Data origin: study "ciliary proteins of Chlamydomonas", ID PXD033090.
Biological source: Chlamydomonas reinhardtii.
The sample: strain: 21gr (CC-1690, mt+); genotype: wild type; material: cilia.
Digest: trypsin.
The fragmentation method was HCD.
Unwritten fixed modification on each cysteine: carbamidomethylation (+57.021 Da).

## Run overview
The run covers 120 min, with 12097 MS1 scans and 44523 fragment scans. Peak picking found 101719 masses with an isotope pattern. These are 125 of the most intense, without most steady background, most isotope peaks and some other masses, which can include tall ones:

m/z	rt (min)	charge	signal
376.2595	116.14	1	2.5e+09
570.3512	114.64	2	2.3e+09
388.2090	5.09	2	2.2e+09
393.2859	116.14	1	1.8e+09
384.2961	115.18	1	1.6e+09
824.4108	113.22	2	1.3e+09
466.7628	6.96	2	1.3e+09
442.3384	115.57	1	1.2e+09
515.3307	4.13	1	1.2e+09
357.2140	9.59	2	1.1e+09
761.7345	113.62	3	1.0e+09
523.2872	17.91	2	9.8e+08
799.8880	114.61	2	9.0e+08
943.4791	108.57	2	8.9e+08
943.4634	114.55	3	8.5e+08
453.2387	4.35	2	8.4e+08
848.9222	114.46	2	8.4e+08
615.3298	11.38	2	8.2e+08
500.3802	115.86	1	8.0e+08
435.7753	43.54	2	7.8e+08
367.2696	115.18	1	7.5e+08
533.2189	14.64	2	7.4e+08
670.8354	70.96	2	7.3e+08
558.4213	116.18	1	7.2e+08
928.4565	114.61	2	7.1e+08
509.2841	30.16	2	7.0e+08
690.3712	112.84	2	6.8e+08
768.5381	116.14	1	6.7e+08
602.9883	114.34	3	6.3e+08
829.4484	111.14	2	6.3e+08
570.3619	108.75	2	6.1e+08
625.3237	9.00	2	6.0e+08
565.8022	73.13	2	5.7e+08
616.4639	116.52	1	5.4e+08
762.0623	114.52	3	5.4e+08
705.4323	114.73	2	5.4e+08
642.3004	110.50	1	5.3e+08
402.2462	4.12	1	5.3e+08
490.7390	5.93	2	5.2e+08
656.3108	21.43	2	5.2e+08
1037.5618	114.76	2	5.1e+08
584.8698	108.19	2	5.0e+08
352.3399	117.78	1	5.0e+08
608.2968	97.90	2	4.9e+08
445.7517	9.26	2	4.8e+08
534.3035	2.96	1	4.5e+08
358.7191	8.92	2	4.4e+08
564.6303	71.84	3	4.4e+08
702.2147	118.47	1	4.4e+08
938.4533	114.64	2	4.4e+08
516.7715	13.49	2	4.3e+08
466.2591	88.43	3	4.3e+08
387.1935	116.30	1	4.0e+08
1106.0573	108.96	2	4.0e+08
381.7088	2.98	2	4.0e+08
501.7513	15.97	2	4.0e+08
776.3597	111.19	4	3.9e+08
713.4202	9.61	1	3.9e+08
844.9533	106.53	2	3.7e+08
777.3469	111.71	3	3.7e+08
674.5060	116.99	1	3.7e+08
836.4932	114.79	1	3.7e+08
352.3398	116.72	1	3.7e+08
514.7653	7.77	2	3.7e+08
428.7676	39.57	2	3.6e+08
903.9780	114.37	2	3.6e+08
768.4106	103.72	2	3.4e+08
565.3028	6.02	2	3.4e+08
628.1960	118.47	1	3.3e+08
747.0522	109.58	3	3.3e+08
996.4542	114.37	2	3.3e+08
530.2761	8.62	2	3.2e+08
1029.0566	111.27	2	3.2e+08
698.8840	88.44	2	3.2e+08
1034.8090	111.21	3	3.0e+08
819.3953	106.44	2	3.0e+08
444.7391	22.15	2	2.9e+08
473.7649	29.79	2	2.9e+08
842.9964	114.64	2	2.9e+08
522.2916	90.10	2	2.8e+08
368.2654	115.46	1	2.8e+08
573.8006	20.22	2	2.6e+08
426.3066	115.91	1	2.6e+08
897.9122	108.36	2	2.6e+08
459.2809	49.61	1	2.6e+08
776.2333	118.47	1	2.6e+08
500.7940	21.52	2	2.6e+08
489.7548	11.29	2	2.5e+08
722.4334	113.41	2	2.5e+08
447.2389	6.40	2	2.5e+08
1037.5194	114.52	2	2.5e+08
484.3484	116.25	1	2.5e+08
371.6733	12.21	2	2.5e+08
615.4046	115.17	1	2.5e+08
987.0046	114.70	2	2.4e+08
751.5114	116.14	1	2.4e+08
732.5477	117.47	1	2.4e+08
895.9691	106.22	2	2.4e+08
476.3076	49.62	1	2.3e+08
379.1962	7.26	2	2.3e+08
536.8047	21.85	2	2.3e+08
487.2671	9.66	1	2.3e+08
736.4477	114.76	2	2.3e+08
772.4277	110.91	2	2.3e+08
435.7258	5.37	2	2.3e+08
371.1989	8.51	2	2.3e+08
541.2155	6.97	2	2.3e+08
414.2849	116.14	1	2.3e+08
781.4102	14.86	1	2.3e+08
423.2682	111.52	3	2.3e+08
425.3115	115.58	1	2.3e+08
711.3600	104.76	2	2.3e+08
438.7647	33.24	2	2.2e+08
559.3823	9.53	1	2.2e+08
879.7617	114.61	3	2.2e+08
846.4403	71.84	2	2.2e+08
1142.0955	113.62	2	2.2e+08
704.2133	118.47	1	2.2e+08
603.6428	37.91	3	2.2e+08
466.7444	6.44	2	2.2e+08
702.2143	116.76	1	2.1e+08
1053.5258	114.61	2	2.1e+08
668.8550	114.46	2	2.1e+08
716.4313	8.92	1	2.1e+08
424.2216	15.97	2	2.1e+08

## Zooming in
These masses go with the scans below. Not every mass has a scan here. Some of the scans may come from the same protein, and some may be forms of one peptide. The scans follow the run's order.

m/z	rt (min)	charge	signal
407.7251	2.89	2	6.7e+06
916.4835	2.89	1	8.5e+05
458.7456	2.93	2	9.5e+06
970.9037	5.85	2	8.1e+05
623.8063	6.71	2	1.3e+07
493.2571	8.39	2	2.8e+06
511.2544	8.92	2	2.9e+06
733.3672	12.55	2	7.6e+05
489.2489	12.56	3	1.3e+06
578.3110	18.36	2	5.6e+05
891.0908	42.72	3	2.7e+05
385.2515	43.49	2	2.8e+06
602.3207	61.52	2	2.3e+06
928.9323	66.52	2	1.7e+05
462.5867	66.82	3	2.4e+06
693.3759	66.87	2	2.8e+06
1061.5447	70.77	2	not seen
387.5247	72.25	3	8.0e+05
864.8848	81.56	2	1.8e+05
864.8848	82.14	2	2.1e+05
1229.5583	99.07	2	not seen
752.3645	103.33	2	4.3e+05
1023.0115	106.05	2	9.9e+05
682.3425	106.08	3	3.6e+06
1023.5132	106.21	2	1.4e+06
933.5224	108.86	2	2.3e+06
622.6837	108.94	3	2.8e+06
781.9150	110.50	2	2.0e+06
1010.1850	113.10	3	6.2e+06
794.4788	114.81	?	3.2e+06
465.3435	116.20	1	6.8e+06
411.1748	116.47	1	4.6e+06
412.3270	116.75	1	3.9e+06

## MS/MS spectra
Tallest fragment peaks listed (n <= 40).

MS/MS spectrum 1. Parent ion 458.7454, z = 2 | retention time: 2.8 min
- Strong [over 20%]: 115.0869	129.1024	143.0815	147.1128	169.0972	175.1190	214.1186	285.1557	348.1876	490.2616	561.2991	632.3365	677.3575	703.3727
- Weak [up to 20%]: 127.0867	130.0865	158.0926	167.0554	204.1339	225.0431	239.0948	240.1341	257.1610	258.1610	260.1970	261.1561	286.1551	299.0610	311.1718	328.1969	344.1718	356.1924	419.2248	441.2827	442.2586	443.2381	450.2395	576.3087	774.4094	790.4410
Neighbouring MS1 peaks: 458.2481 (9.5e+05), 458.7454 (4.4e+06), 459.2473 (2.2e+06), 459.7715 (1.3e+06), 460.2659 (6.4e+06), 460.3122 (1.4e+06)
Marked peaks: y1 +K 147.11; y2 +G 204.13; y3 +G 261.16; y4 +S 348.19; y5 +A 419.22; y6 +A 490.26; y7 +A 561.30; y8 +A 632.34; y9 +A 703.37; y10 +A 774.41; b2 +AA 143.08; b3 +A 214.12; b4 +A 285.16; b5 +A 356.19; y1-H2O 129.10; y1-NH3 130.09; a2 115.09; a4 257.16; a5 328.20
Top hit: AAAAAAAASGGK (firm)
Protein: Protein kinase domain-containing protein (CHLRE_12g538300v5, A0A2K3D5B0)

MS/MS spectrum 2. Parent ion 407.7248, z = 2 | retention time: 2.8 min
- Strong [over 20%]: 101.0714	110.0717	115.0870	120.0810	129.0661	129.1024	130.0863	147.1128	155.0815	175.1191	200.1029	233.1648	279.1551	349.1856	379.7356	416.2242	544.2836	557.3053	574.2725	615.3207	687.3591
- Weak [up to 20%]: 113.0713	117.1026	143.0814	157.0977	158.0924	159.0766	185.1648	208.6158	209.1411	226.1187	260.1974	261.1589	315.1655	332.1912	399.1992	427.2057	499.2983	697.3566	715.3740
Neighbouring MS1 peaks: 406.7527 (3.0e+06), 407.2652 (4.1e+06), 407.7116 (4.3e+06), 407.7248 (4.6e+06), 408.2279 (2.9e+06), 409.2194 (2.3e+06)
Marked peaks: y1 +K 147.11; y3 +QG 332.19; y5 +PQ 557.31; y5 2+ 279.16; y7 +GT 715.37; b2 +VG 157.10; y1-NH3 130.09; y3-NH3 315.17; y7-H2O 697.36; y7-H2O 2+ 349.19; a2 129.10; immonium Q 101.07
Top hit: VGTPQQGK (firm)
Protein: Protein kinase domain-containing protein (CHLRE_12g538300v5, A0A2K3D5B0)
Probable second peptide in the scan: GAAAGAPGSR [z=2] - b2 129.07; y1 175.12; b3 200.10; b6 399.20; y4 416.22; y6 544.28; y7 615.32

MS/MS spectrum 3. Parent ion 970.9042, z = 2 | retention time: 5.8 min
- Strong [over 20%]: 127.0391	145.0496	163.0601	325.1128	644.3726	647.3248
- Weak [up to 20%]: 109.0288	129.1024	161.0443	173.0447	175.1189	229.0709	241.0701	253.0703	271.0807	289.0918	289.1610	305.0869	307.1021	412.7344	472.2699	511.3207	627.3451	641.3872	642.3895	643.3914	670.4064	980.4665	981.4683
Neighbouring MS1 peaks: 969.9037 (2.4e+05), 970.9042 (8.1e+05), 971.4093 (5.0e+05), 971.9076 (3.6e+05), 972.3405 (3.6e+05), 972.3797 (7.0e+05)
Marked peaks: none
Top hit: unknown

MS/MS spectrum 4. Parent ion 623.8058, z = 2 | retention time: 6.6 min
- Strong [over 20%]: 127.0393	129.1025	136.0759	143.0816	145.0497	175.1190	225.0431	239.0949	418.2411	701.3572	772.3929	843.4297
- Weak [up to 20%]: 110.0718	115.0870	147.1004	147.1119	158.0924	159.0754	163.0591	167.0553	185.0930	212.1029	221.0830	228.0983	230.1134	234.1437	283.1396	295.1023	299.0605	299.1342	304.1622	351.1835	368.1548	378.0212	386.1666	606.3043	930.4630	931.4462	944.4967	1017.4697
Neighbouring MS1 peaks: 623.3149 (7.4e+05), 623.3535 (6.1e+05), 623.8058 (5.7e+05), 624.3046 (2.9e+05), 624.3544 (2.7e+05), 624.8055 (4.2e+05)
Marked peaks: y1 +R 175.12; y4 +SGV 418.24; y7 +PAD 701.36; y7 2+ 351.18; y8 +A 772.39; y9 +A 843.43; y10 +S 930.46; b2 +AA 143.08; b3 +S 230.11; y1-NH3 158.09; b3-H2O 212.10; b4-H2O 299.13; b5-H2O 386.17; a2 115.09; int AS 159.08
Top hit: AASSSAAPADSGVR (firm)
Protein: Protein kinase domain-containing protein (CHLRE_12g538300v5, A0A2K3D5B0)

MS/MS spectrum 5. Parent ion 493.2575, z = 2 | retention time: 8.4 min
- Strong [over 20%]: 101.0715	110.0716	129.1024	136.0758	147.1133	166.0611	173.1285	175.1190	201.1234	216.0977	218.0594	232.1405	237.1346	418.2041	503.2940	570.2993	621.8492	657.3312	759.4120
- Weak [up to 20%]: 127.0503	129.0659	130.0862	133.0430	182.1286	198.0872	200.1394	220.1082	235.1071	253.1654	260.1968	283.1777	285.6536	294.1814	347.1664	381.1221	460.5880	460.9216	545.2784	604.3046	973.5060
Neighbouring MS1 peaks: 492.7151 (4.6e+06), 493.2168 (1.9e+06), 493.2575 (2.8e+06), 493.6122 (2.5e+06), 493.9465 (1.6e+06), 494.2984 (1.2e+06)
Marked peaks: y1 +R 175.12; y5 570.30; y5 2+ 285.65; y6 +S 657.33; b2 +GA 129.07; b3 +S 216.10; b3-H2O 198.09; a2 101.07
Top hit: GASLSPSPNR (firm)
Protein: Flagellar associated protein (CHLRE_06g268650v5, A0A2K3DN67)

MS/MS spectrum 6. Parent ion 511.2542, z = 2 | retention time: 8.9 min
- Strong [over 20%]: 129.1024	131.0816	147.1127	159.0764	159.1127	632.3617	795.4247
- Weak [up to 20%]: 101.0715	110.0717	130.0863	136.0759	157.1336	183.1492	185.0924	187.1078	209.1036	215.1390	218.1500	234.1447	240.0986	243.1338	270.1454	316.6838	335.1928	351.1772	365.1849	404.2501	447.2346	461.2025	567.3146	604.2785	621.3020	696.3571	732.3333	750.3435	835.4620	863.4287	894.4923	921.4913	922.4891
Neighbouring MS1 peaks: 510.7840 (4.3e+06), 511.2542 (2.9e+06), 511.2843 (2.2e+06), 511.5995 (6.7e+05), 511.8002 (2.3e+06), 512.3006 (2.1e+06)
Marked peaks: y1 +K 147.11; y2 +S 234.14; y3 +M 365.18; y5 +QQ 621.30; y6 +E 750.34; y7 +L 863.43; b2 +SA 159.08; y1-H2O 129.10; y1-NH3 130.09; y5-NH3 604.28; y6-H2O 732.33; a2 131.08; immonium Q 101.07
Top hit: SALEQQMSK (firm)
Protein: Flagellar associated protein (CHLRE_06g268650v5, A0A2K3DN67)
Probable second peptide in the scan: KVVEYSVAK [z=2] - y2 218.15; y4 404.25; y5 567.31; y6 696.36; y7 795.42; y8 894.49

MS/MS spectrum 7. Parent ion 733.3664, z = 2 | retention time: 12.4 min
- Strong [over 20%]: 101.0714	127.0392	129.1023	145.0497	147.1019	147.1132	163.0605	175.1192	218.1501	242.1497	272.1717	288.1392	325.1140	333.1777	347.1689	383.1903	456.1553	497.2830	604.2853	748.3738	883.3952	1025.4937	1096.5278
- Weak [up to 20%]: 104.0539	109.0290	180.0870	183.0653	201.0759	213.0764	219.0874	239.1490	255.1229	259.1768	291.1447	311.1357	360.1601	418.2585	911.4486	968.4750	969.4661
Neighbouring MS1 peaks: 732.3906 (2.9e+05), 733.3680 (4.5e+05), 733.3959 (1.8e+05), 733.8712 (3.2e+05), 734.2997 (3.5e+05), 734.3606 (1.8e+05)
Marked peaks: y1 +R 175.12; y2 +P 272.17; y4 +PQ 497.28; y8 911.45; y9 +G 968.48; y10 +G 1025.49; y11 +A 1096.53; b3 +GAL 242.15; y12-NH3 2+ 604.29; a2 101.07
Top hit: GALQAGGYGGHPQPR (good)
Protein: Protein kinase domain-containing protein (CHLRE_12g538300v5, A0A2K3D5B0)

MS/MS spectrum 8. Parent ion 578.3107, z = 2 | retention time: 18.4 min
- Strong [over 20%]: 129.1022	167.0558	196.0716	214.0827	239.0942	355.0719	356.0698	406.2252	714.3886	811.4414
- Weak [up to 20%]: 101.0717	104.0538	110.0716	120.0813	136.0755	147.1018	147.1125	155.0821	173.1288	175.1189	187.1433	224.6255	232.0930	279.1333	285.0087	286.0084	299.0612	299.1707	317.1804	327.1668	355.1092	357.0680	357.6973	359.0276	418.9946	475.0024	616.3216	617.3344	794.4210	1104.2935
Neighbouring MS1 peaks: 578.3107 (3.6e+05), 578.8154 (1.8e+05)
Marked peaks: y1 +R 175.12; y6 617.33; y7 +P 714.39; y7 2+ 357.70; y8 +P 811.44; y8 2+ 406.23; b3 +GSS 232.09; y8-NH3 794.42; b3-H2O 214.08; b4-H2O 327.17
Top hit: GSSLPPNAGTVR (good)
Protein: Flagellar associated protein (CHLRE_06g268650v5, A0A2K3DN67)

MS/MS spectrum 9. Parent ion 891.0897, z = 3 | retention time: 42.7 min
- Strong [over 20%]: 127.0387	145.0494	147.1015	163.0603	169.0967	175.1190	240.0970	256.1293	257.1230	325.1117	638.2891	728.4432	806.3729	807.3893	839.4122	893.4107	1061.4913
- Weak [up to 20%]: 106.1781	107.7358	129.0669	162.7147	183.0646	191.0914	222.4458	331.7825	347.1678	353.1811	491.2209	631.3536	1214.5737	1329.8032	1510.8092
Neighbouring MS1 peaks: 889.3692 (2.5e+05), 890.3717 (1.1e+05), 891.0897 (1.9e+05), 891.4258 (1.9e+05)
Marked peaks: y1 +R 175.12; y6 638.29; y8 +PA 806.37; y9 +S 893.41; y11 +PA 1061.49; b2 +QQ 257.12; b2-NH3 240.10; b3-NH3 353.18; int SAP 256.13
Top hit: QQLEATGQHVSQSGSAPASPAYGGADR picked at isotope +1 (tentative)
Protein: Flagellar associated protein (CHLRE_06g268650v5, A0A2K3DN67), if the peptide is right

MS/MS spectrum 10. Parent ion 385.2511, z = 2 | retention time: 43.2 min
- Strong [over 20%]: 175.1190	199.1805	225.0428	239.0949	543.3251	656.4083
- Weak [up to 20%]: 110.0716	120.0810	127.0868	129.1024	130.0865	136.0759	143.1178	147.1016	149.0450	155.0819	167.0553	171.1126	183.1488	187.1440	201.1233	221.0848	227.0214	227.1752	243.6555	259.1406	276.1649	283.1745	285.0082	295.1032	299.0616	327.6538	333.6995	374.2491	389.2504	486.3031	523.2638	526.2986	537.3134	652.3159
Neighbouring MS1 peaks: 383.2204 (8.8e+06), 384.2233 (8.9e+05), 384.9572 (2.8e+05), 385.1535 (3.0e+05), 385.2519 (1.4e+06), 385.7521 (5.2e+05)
Marked peaks: y1 +R 175.12; y2 +T 276.16; y3 +L 389.25; y4 +P 486.30; y4 2+ 243.66; y5 +G 543.33; y6 +L 656.41; b2 +LL 227.18; y2-NH3 259.14; y5-NH3 526.30; a2 199.18; int GP-CO 127.09; int LG-CO 143.12; int GP 155.08; int LG 171.11
Top hit: LLGPLTR (firm)
Protein: Protein kinase domain-containing protein (CHLRE_12g538300v5, A0A2K3D5B0)

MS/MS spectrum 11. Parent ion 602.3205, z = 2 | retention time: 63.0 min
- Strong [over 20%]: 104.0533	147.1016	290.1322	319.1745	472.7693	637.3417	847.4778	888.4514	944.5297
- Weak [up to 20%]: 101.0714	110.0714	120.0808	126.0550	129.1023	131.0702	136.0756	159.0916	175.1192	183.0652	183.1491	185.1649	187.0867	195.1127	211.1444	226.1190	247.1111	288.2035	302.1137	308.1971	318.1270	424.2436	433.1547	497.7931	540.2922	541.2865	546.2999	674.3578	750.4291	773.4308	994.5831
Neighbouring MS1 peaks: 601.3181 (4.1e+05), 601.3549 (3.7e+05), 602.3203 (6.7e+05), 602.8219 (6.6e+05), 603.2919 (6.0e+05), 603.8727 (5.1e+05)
Marked peaks: y1 +R 175.12; y6 540.29; y7 +P 637.34; y7 2+ 319.17; y8 +L 750.43; y9 +P 847.48; y9 2+ 424.24; y10 +P 944.53; y10 2+ 472.77; a2 101.07; int PL-CO 183.15; int PP 195.11; int PL 211.14; int PPL 308.20; immonium M 104.05
Top hit: GAMPPLPPGGGPR (firm)
Protein: Protein kinase domain-containing protein (CHLRE_12g538300v5, A0A2K3D5B0)
Probable second peptide in the scan: MWDVQSGNLR [z=2] - y2 288.20; b2 318.13; b3 433.15; y5 546.30; y6 674.36; y7 773.43; y8 888.45

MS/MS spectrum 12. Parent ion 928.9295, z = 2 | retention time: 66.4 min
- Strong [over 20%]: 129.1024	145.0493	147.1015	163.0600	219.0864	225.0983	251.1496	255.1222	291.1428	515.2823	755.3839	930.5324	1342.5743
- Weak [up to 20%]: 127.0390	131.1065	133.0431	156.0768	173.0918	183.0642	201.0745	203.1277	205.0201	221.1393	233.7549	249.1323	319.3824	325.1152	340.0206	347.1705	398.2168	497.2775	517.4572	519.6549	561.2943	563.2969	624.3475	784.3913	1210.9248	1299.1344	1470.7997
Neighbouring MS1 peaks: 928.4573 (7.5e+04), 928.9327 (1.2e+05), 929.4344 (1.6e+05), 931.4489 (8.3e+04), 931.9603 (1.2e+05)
Marked peaks: y6 624.35; y7 +M 755.38; y12 1342.57; b5 515.28; b5-H2O 497.28
Top hit: KVTADPMDEDMPSPPAR (tentative)
Protein: Protein kinase domain-containing protein (CHLRE_12g538300v5, A0A2K3D5B0), if the peptide is right

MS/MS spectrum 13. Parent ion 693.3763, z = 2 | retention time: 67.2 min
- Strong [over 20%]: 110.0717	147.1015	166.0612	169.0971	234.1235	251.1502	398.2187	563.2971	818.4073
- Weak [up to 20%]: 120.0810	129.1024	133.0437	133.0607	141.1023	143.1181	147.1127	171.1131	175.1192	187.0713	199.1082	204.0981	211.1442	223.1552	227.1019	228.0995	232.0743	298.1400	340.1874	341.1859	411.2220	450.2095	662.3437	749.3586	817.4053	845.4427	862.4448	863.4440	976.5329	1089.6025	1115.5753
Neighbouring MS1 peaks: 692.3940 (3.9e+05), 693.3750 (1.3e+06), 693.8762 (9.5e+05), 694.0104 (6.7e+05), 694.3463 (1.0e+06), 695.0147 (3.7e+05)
Marked peaks: y1 +K 147.11; y7 749.36; y8 +L 862.44; b2 +AP 169.10; b3 +E 298.14; b4 +L 411.22; y1-H2O 129.10; a2 141.10; immonium H 110.07
Top hit: APELLLGSTHYGK (firm)
Protein: Protein kinase domain-containing protein (CHLRE_12g538300v5, A0A2K3D5B0)

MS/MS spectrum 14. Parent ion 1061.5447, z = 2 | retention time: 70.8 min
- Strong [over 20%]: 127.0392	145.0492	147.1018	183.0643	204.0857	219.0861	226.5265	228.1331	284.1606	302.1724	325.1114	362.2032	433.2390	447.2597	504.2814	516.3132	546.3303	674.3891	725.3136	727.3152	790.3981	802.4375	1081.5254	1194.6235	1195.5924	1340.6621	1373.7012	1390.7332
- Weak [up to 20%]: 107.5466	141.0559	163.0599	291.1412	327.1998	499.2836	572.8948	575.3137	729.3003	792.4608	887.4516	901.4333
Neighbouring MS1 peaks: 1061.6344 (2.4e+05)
Marked peaks: y4 362.20; y5 +A 433.24; y6 +A 504.28; y7 +A 575.31; y9 +TN 790.40; y11 +YQ 1081.53; y12 +L 1194.62; y14 +PV 1390.73; b3 +TSI 302.17; y10-NH3 901.43; y14-NH3 1373.70; b3-H2O 284.16
Top hit: TSIASSGQPVLYQTNAAAGASK (good)
Protein: Protein kinase domain-containing protein (CHLRE_12g538300v5, A0A2K3D5B0)

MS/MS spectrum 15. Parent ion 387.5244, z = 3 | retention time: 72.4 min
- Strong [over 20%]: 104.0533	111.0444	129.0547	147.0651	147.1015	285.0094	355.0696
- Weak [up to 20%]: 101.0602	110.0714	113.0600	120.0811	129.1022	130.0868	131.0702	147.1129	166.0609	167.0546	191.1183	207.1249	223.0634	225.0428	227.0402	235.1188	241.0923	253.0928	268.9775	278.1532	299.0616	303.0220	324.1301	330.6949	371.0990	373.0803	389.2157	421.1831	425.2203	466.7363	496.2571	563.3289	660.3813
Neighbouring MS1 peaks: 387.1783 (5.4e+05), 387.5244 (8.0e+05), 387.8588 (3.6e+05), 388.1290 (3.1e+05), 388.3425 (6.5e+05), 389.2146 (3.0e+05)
Marked peaks: y1 +K 147.11; y2 +M 278.15; y3 +F 425.22; y4 +A 496.26; y8 2+ 466.74; y1-H2O 129.10; y1-NH3 130.09; immonium M 104.05; immonium H 110.07; immonium F 120.08
Top hit: MPHDALAFMK (firm)
Protein: Protein kinase domain-containing protein (CHLRE_12g538300v5, A0A2K3D5B0)

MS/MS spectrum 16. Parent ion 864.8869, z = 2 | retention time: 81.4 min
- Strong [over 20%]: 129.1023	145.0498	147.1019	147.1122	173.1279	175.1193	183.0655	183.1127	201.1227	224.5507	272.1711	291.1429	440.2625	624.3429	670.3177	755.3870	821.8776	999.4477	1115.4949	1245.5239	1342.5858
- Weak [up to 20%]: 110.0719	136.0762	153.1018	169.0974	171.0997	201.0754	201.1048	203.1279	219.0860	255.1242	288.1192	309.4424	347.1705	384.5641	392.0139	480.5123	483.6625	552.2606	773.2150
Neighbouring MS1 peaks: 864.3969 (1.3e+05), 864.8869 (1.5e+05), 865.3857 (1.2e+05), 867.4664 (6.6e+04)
Marked peaks: y1 +R 175.12; y4 +PPA 440.26; y6 +PS 624.34; y7 +M 755.39; y9 +ED 999.45; y11 +MD 1245.52; y12 +P 1342.59; b2 +VT 201.12; b2-H2O 183.11; a2 173.13; int TAD 288.12
Top hit: VTADPMDEDMPSPPAR (firm)
Protein: Protein kinase domain-containing protein (CHLRE_12g538300v5, A0A2K3D5B0)

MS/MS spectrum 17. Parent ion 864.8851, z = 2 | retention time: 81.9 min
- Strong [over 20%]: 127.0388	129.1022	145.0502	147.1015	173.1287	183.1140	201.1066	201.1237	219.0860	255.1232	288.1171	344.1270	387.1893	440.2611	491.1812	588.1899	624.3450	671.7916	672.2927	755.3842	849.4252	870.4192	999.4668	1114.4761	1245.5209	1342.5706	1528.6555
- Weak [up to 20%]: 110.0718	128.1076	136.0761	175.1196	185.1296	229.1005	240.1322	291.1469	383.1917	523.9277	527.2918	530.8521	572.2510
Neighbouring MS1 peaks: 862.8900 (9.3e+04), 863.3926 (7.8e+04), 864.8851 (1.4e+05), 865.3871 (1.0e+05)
Same precursor as scan 16. The peaks in common include that scan's b2, y1, y4, y6, y7, y9, y11 and y12.
Marked peaks: y1 +R 175.12; y4 +PPA 440.26; y5 +S 527.29; y6 +P 624.35; y7 +M 755.38; y8 +D 870.42; y9 +E 999.47; y10 +D 1114.48; y11 +M 1245.52; y12 +P 1342.57; y12 2+ 671.79; y14 +AD 1528.66; b2 +VT 201.12; b4 +AD 387.19; b2-H2O 183.11; a2 173.13; int PM-CO 201.11; int PM 229.10; int TAD 288.12; int DPM 344.13; y12 2+ M+1 672.29
Top hit: VTADPMDEDMPSPPAR (firm)
Protein: Protein kinase domain-containing protein (CHLRE_12g538300v5, A0A2K3D5B0)

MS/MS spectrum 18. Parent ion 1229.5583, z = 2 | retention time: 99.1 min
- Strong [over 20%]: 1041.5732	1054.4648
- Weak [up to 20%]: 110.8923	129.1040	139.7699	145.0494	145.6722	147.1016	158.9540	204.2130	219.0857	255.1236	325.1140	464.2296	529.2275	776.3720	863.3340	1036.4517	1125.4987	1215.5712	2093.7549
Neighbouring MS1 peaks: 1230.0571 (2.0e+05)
Marked peaks: none
Top hit: no reliable match

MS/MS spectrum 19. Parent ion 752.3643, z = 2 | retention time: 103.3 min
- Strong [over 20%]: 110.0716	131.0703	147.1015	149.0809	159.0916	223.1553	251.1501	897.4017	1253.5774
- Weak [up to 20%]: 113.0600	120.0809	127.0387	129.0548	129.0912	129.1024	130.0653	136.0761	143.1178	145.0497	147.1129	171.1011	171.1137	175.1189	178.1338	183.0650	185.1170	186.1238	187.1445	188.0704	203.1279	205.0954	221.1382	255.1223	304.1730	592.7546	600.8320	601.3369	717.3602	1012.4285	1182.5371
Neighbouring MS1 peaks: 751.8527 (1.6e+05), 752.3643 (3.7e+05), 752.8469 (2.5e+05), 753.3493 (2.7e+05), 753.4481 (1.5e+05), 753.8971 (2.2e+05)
Marked peaks: none
Top hit: unidentified

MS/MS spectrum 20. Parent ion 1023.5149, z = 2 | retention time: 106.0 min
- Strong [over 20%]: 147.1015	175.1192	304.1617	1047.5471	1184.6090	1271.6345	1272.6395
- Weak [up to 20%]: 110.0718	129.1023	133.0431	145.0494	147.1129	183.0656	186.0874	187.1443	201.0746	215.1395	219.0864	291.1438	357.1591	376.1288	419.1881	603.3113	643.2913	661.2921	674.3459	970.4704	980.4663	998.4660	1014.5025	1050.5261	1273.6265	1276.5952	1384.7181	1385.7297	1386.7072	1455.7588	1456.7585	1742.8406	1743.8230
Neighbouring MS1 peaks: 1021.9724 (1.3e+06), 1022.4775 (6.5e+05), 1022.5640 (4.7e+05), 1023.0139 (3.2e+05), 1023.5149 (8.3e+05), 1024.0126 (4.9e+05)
Marked peaks: y1 +R 175.12; y2 +E 304.16; y3 +D 419.19; y5 +AL 603.31; y6 +A 674.35; y9 +PYL 1047.55; y10 +H 1184.61; y11 +S 1271.63; y12 +L 1384.72; y13 +A 1455.76; b2 +LT 215.14; b6 661.29; b9 +LSH 998.47; b3-H2O 357.16; b6-H2O 643.29; b9-H2O 980.47; a2 187.14; parent-NH3 2+ 1014.50; int CSQ 376.13; immonium H 110.07; immonium C(cam) 133.04; y11 M+1 1272.64; y12 M+1 1385.73; y13 M+1 1456.76
Top hit: LTCSQALSHPYLAALDER picked at isotope +1 (firm)
Protein: Protein kinase domain-containing protein (CHLRE_12g538300v5, A0A2K3D5B0)

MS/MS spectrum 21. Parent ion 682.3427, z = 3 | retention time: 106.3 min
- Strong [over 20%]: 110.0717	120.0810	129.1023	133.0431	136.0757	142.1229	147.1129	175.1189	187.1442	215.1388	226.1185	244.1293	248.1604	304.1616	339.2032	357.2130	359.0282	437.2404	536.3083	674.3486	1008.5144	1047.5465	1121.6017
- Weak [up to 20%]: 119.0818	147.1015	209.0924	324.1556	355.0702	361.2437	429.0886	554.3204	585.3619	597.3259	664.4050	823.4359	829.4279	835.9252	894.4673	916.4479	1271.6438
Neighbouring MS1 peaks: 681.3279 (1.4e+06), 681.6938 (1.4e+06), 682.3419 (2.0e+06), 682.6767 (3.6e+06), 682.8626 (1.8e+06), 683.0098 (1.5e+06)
Marked peaks: y1 +R 175.12; y2 +E 304.16; y6 674.35; y9 +PYL 1047.55; y11 +SH 1271.64; y15 2+ 835.93; b2 +LT 215.14; a2 187.14; immonium H 110.07; immonium C(cam) 133.04; immonium Y 136.08
Top hit: LTCSQALSHPYLAALDER (good)
Protein: Protein kinase domain-containing protein (CHLRE_12g538300v5, A0A2K3D5B0)

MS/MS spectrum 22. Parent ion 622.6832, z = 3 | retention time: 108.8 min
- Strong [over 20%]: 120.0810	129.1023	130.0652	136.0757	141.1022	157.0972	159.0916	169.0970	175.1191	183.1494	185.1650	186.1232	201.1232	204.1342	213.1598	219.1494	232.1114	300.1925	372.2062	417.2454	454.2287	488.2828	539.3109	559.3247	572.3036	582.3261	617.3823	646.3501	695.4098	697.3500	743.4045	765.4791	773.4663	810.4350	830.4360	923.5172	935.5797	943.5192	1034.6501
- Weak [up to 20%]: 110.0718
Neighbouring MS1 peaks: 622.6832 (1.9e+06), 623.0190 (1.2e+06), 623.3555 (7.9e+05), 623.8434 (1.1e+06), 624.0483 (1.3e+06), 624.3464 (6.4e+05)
Marked peaks: y2 +GK 204.13; y5 +GGV 417.25; y6 +A 488.28; y7 +A 559.32; y8 +S 646.35; y9 +P 743.40; y9 2+ 372.21; y10 +S 830.44; y11 +I 943.52; b6 697.35; b7 +L 810.44; b8 +L 923.52; y1-H2O 129.10; y2-H2O 186.12; a2 201.12; int GV 157.10; int PENL 454.23
Top hit: DIKPENLLISPSAAGGVGK (firm)
Protein: Protein kinase domain-containing protein (CHLRE_12g538300v5, A0A2K3D5B0)

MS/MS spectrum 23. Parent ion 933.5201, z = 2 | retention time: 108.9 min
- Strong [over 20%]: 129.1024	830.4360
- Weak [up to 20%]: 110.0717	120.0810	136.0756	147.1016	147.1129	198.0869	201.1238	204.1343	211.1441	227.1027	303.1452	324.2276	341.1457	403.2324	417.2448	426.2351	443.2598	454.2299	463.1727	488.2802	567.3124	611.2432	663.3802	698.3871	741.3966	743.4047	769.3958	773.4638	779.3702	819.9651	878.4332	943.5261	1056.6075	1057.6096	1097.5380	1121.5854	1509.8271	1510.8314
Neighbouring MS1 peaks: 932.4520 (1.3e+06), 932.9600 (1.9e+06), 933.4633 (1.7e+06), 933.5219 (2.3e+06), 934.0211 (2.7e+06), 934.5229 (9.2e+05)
The same neutral mass as scan 22, in a different charge state and at about the same time. The peaks in common include scan 22's y2, y5, y6, y9, y10 and y11.
Marked peaks: y1 +K 147.11; y2 +G 204.13; y5 +GGV 417.24; y6 +A 488.28; y9 +PSA 743.40; y10 +S 830.44; y11 +I 943.53; y12 +L 1056.61; y16 1509.83; y1-H2O 129.10; a2 201.12; int PEN 341.15; int PENL 454.23; int PENLL 567.31; y12 M+1 1057.61
Top hit: DIKPENLLISPSAAGGVGK (firm)
Protein: Protein kinase domain-containing protein (CHLRE_12g538300v5, A0A2K3D5B0)

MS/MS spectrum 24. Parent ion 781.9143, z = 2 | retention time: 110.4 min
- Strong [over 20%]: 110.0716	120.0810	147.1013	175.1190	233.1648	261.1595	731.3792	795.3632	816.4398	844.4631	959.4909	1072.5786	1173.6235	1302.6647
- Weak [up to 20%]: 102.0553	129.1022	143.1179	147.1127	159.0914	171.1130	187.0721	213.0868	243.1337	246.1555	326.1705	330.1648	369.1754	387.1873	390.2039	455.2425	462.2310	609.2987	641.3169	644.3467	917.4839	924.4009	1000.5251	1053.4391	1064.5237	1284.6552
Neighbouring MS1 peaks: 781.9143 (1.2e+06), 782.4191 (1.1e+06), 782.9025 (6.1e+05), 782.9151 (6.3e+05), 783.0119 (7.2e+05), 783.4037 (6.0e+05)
Marked peaks: y1 +R 175.12; y5 644.35; y6 +S 731.38; y7 +L 844.46; y8 +D 959.49; y9 +L 1072.58; y10 +T 1173.62; y11 +E 1302.66; b2 +FL 261.16; b3 +E 390.20; y11-H2O 1284.66; a2 233.16; int LE 243.13; int TLD 330.16; immonium E 102.06; immonium F 120.08
Top hit: FLETLDLSNNQLR (firm)
Protein: Flagellar associated protein (CHLRE_06g268650v5, A0A2K3DN67)
Probable second peptide in the scan: AFVHWYVGEGM(+15.99)EEGEFSEAR [z=3] - y2 246.16; b4 455.24; y4 462.23; y5 609.30; b5 641.32; y7 795.36; y8 924.40

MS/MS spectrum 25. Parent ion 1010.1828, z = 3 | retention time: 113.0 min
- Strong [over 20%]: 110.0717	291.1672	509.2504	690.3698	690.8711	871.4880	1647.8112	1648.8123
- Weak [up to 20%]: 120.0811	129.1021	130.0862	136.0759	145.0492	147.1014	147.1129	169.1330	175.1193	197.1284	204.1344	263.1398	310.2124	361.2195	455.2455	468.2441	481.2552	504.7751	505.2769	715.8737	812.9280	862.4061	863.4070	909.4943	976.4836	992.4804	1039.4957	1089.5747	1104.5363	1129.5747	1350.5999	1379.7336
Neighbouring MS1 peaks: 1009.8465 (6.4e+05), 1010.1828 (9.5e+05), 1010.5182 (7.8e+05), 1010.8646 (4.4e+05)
Marked peaks: y1 +R 175.12; y9 909.49; y9 2+ 455.25; y16 2+ 715.87; y18 2+ +PP 812.93; b8-H2O 863.41; b9-H2O 976.48; immonium Y 136.08
Top hit: AVEYLM(+15.99)TGIPANAGPPPPAAGGAPPAAAQAQR (speculative); PASPSRTLSATTTAAAATTTGGSHARSQSQR (speculative)
The fragments do not clearly separate these candidates.
Protein: Ubiquitin receptor RAD23 (CHLRE_08g366400v5, A0A2K3DGX6), if the peptide is right

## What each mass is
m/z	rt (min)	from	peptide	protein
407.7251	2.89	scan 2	VGTPQQGK	Protein kinase domain-containing protein (A0A2K3D5B0)
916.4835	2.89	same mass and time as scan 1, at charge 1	AAAAAAAASGGK	Protein kinase domain-containing protein (A0A2K3D5B0)
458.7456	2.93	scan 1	AAAAAAAASGGK	Protein kinase domain-containing protein (A0A2K3D5B0)
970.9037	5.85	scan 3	unlabelled	-
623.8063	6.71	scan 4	AASSSAAPADSGVR	Protein kinase domain-containing protein (A0A2K3D5B0)
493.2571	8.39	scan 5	GASLSPSPNR	Flagellar associated protein (A0A2K3DN67)
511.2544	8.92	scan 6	SALEQQMSK	Flagellar associated protein (A0A2K3DN67)
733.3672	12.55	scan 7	GALQAGGYGGHPQPR	Protein kinase domain-containing protein (A0A2K3D5B0)
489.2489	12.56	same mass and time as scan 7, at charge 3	GALQAGGYGGHPQPR	Protein kinase domain-containing protein (A0A2K3D5B0)
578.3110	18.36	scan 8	GSSLPPNAGTVR	Flagellar associated protein (A0A2K3DN67)
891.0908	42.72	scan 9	QQLEATGQHVSQSGSAPASPAYGGADR picked at isotope +1 (uncertain)	Flagellar associated protein (A0A2K3DN67), if the peptide is right
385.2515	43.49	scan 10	LLGPLTR	Protein kinase domain-containing protein (A0A2K3D5B0)
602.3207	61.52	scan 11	GAMPPLPPGGGPR	Protein kinase domain-containing protein (A0A2K3D5B0)
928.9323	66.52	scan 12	KVTADPMDEDMPSPPAR (uncertain)	Protein kinase domain-containing protein (A0A2K3D5B0), if the peptide is right
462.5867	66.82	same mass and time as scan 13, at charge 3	APELLLGSTHYGK	Protein kinase domain-containing protein (A0A2K3D5B0)
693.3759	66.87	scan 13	APELLLGSTHYGK	Protein kinase domain-containing protein (A0A2K3D5B0)
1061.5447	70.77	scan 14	TSIASSGQPVLYQTNAAAGASK	Protein kinase domain-containing protein (A0A2K3D5B0)
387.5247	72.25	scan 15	MPHDALAFMK	Protein kinase domain-containing protein (A0A2K3D5B0)
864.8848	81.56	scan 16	VTADPMDEDMPSPPAR	Protein kinase domain-containing protein (A0A2K3D5B0)
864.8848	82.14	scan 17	VTADPMDEDMPSPPAR	Protein kinase domain-containing protein (A0A2K3D5B0)
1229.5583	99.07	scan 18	unlabelled	-
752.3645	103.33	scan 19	unlabelled	-
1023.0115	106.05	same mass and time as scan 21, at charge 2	LTCSQALSHPYLAALDER	Protein kinase domain-containing protein (A0A2K3D5B0)
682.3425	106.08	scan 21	LTCSQALSHPYLAALDER	Protein kinase domain-containing protein (A0A2K3D5B0)
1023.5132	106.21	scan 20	LTCSQALSHPYLAALDER picked at isotope +1	Protein kinase domain-containing protein (A0A2K3D5B0)
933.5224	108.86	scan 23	DIKPENLLISPSAAGGVGK	Protein kinase domain-containing protein (A0A2K3D5B0)
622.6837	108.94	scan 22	DIKPENLLISPSAAGGVGK	Protein kinase domain-containing protein (A0A2K3D5B0)
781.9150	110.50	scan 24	FLETLDLSNNQLR	Flagellar associated protein (A0A2K3DN67)
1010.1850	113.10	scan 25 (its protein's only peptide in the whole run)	AVEYLM(+15.99)TGIPANAGPPPPAAGGAPPAAAQAQR (only a guess)	Ubiquitin receptor RAD23 (A0A2K3DGX6), if the peptide is right (rests on one peptide)
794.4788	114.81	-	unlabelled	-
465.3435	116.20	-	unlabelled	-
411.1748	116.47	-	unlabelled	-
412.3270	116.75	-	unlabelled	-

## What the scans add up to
- Scans 1, 2, 4, 7, 10, 11, 13, 14, 15, 16, 17, 20, 21, 22 and 23: 12 peptides of Protein kinase domain-containing protein (CHLRE_12g538300v5, A0A2K3D5B0). These scans cover residues 144-162, 192-204, 240-246, 280-289, 300-317, 325-338, 343-358, 383-394, 441-463, 530-551 and 573-585 of its 640 residues. Scan 12 may belong here too.
- Scans 5, 6, 8 and 24: 4 peptides of Flagellar associated protein (CHLRE_06g268650v5, A0A2K3DN67). These scans cover residues 91-103, 195-203, 235-246 and 310-319 of its 401 residues. Scan 9 may belong here too.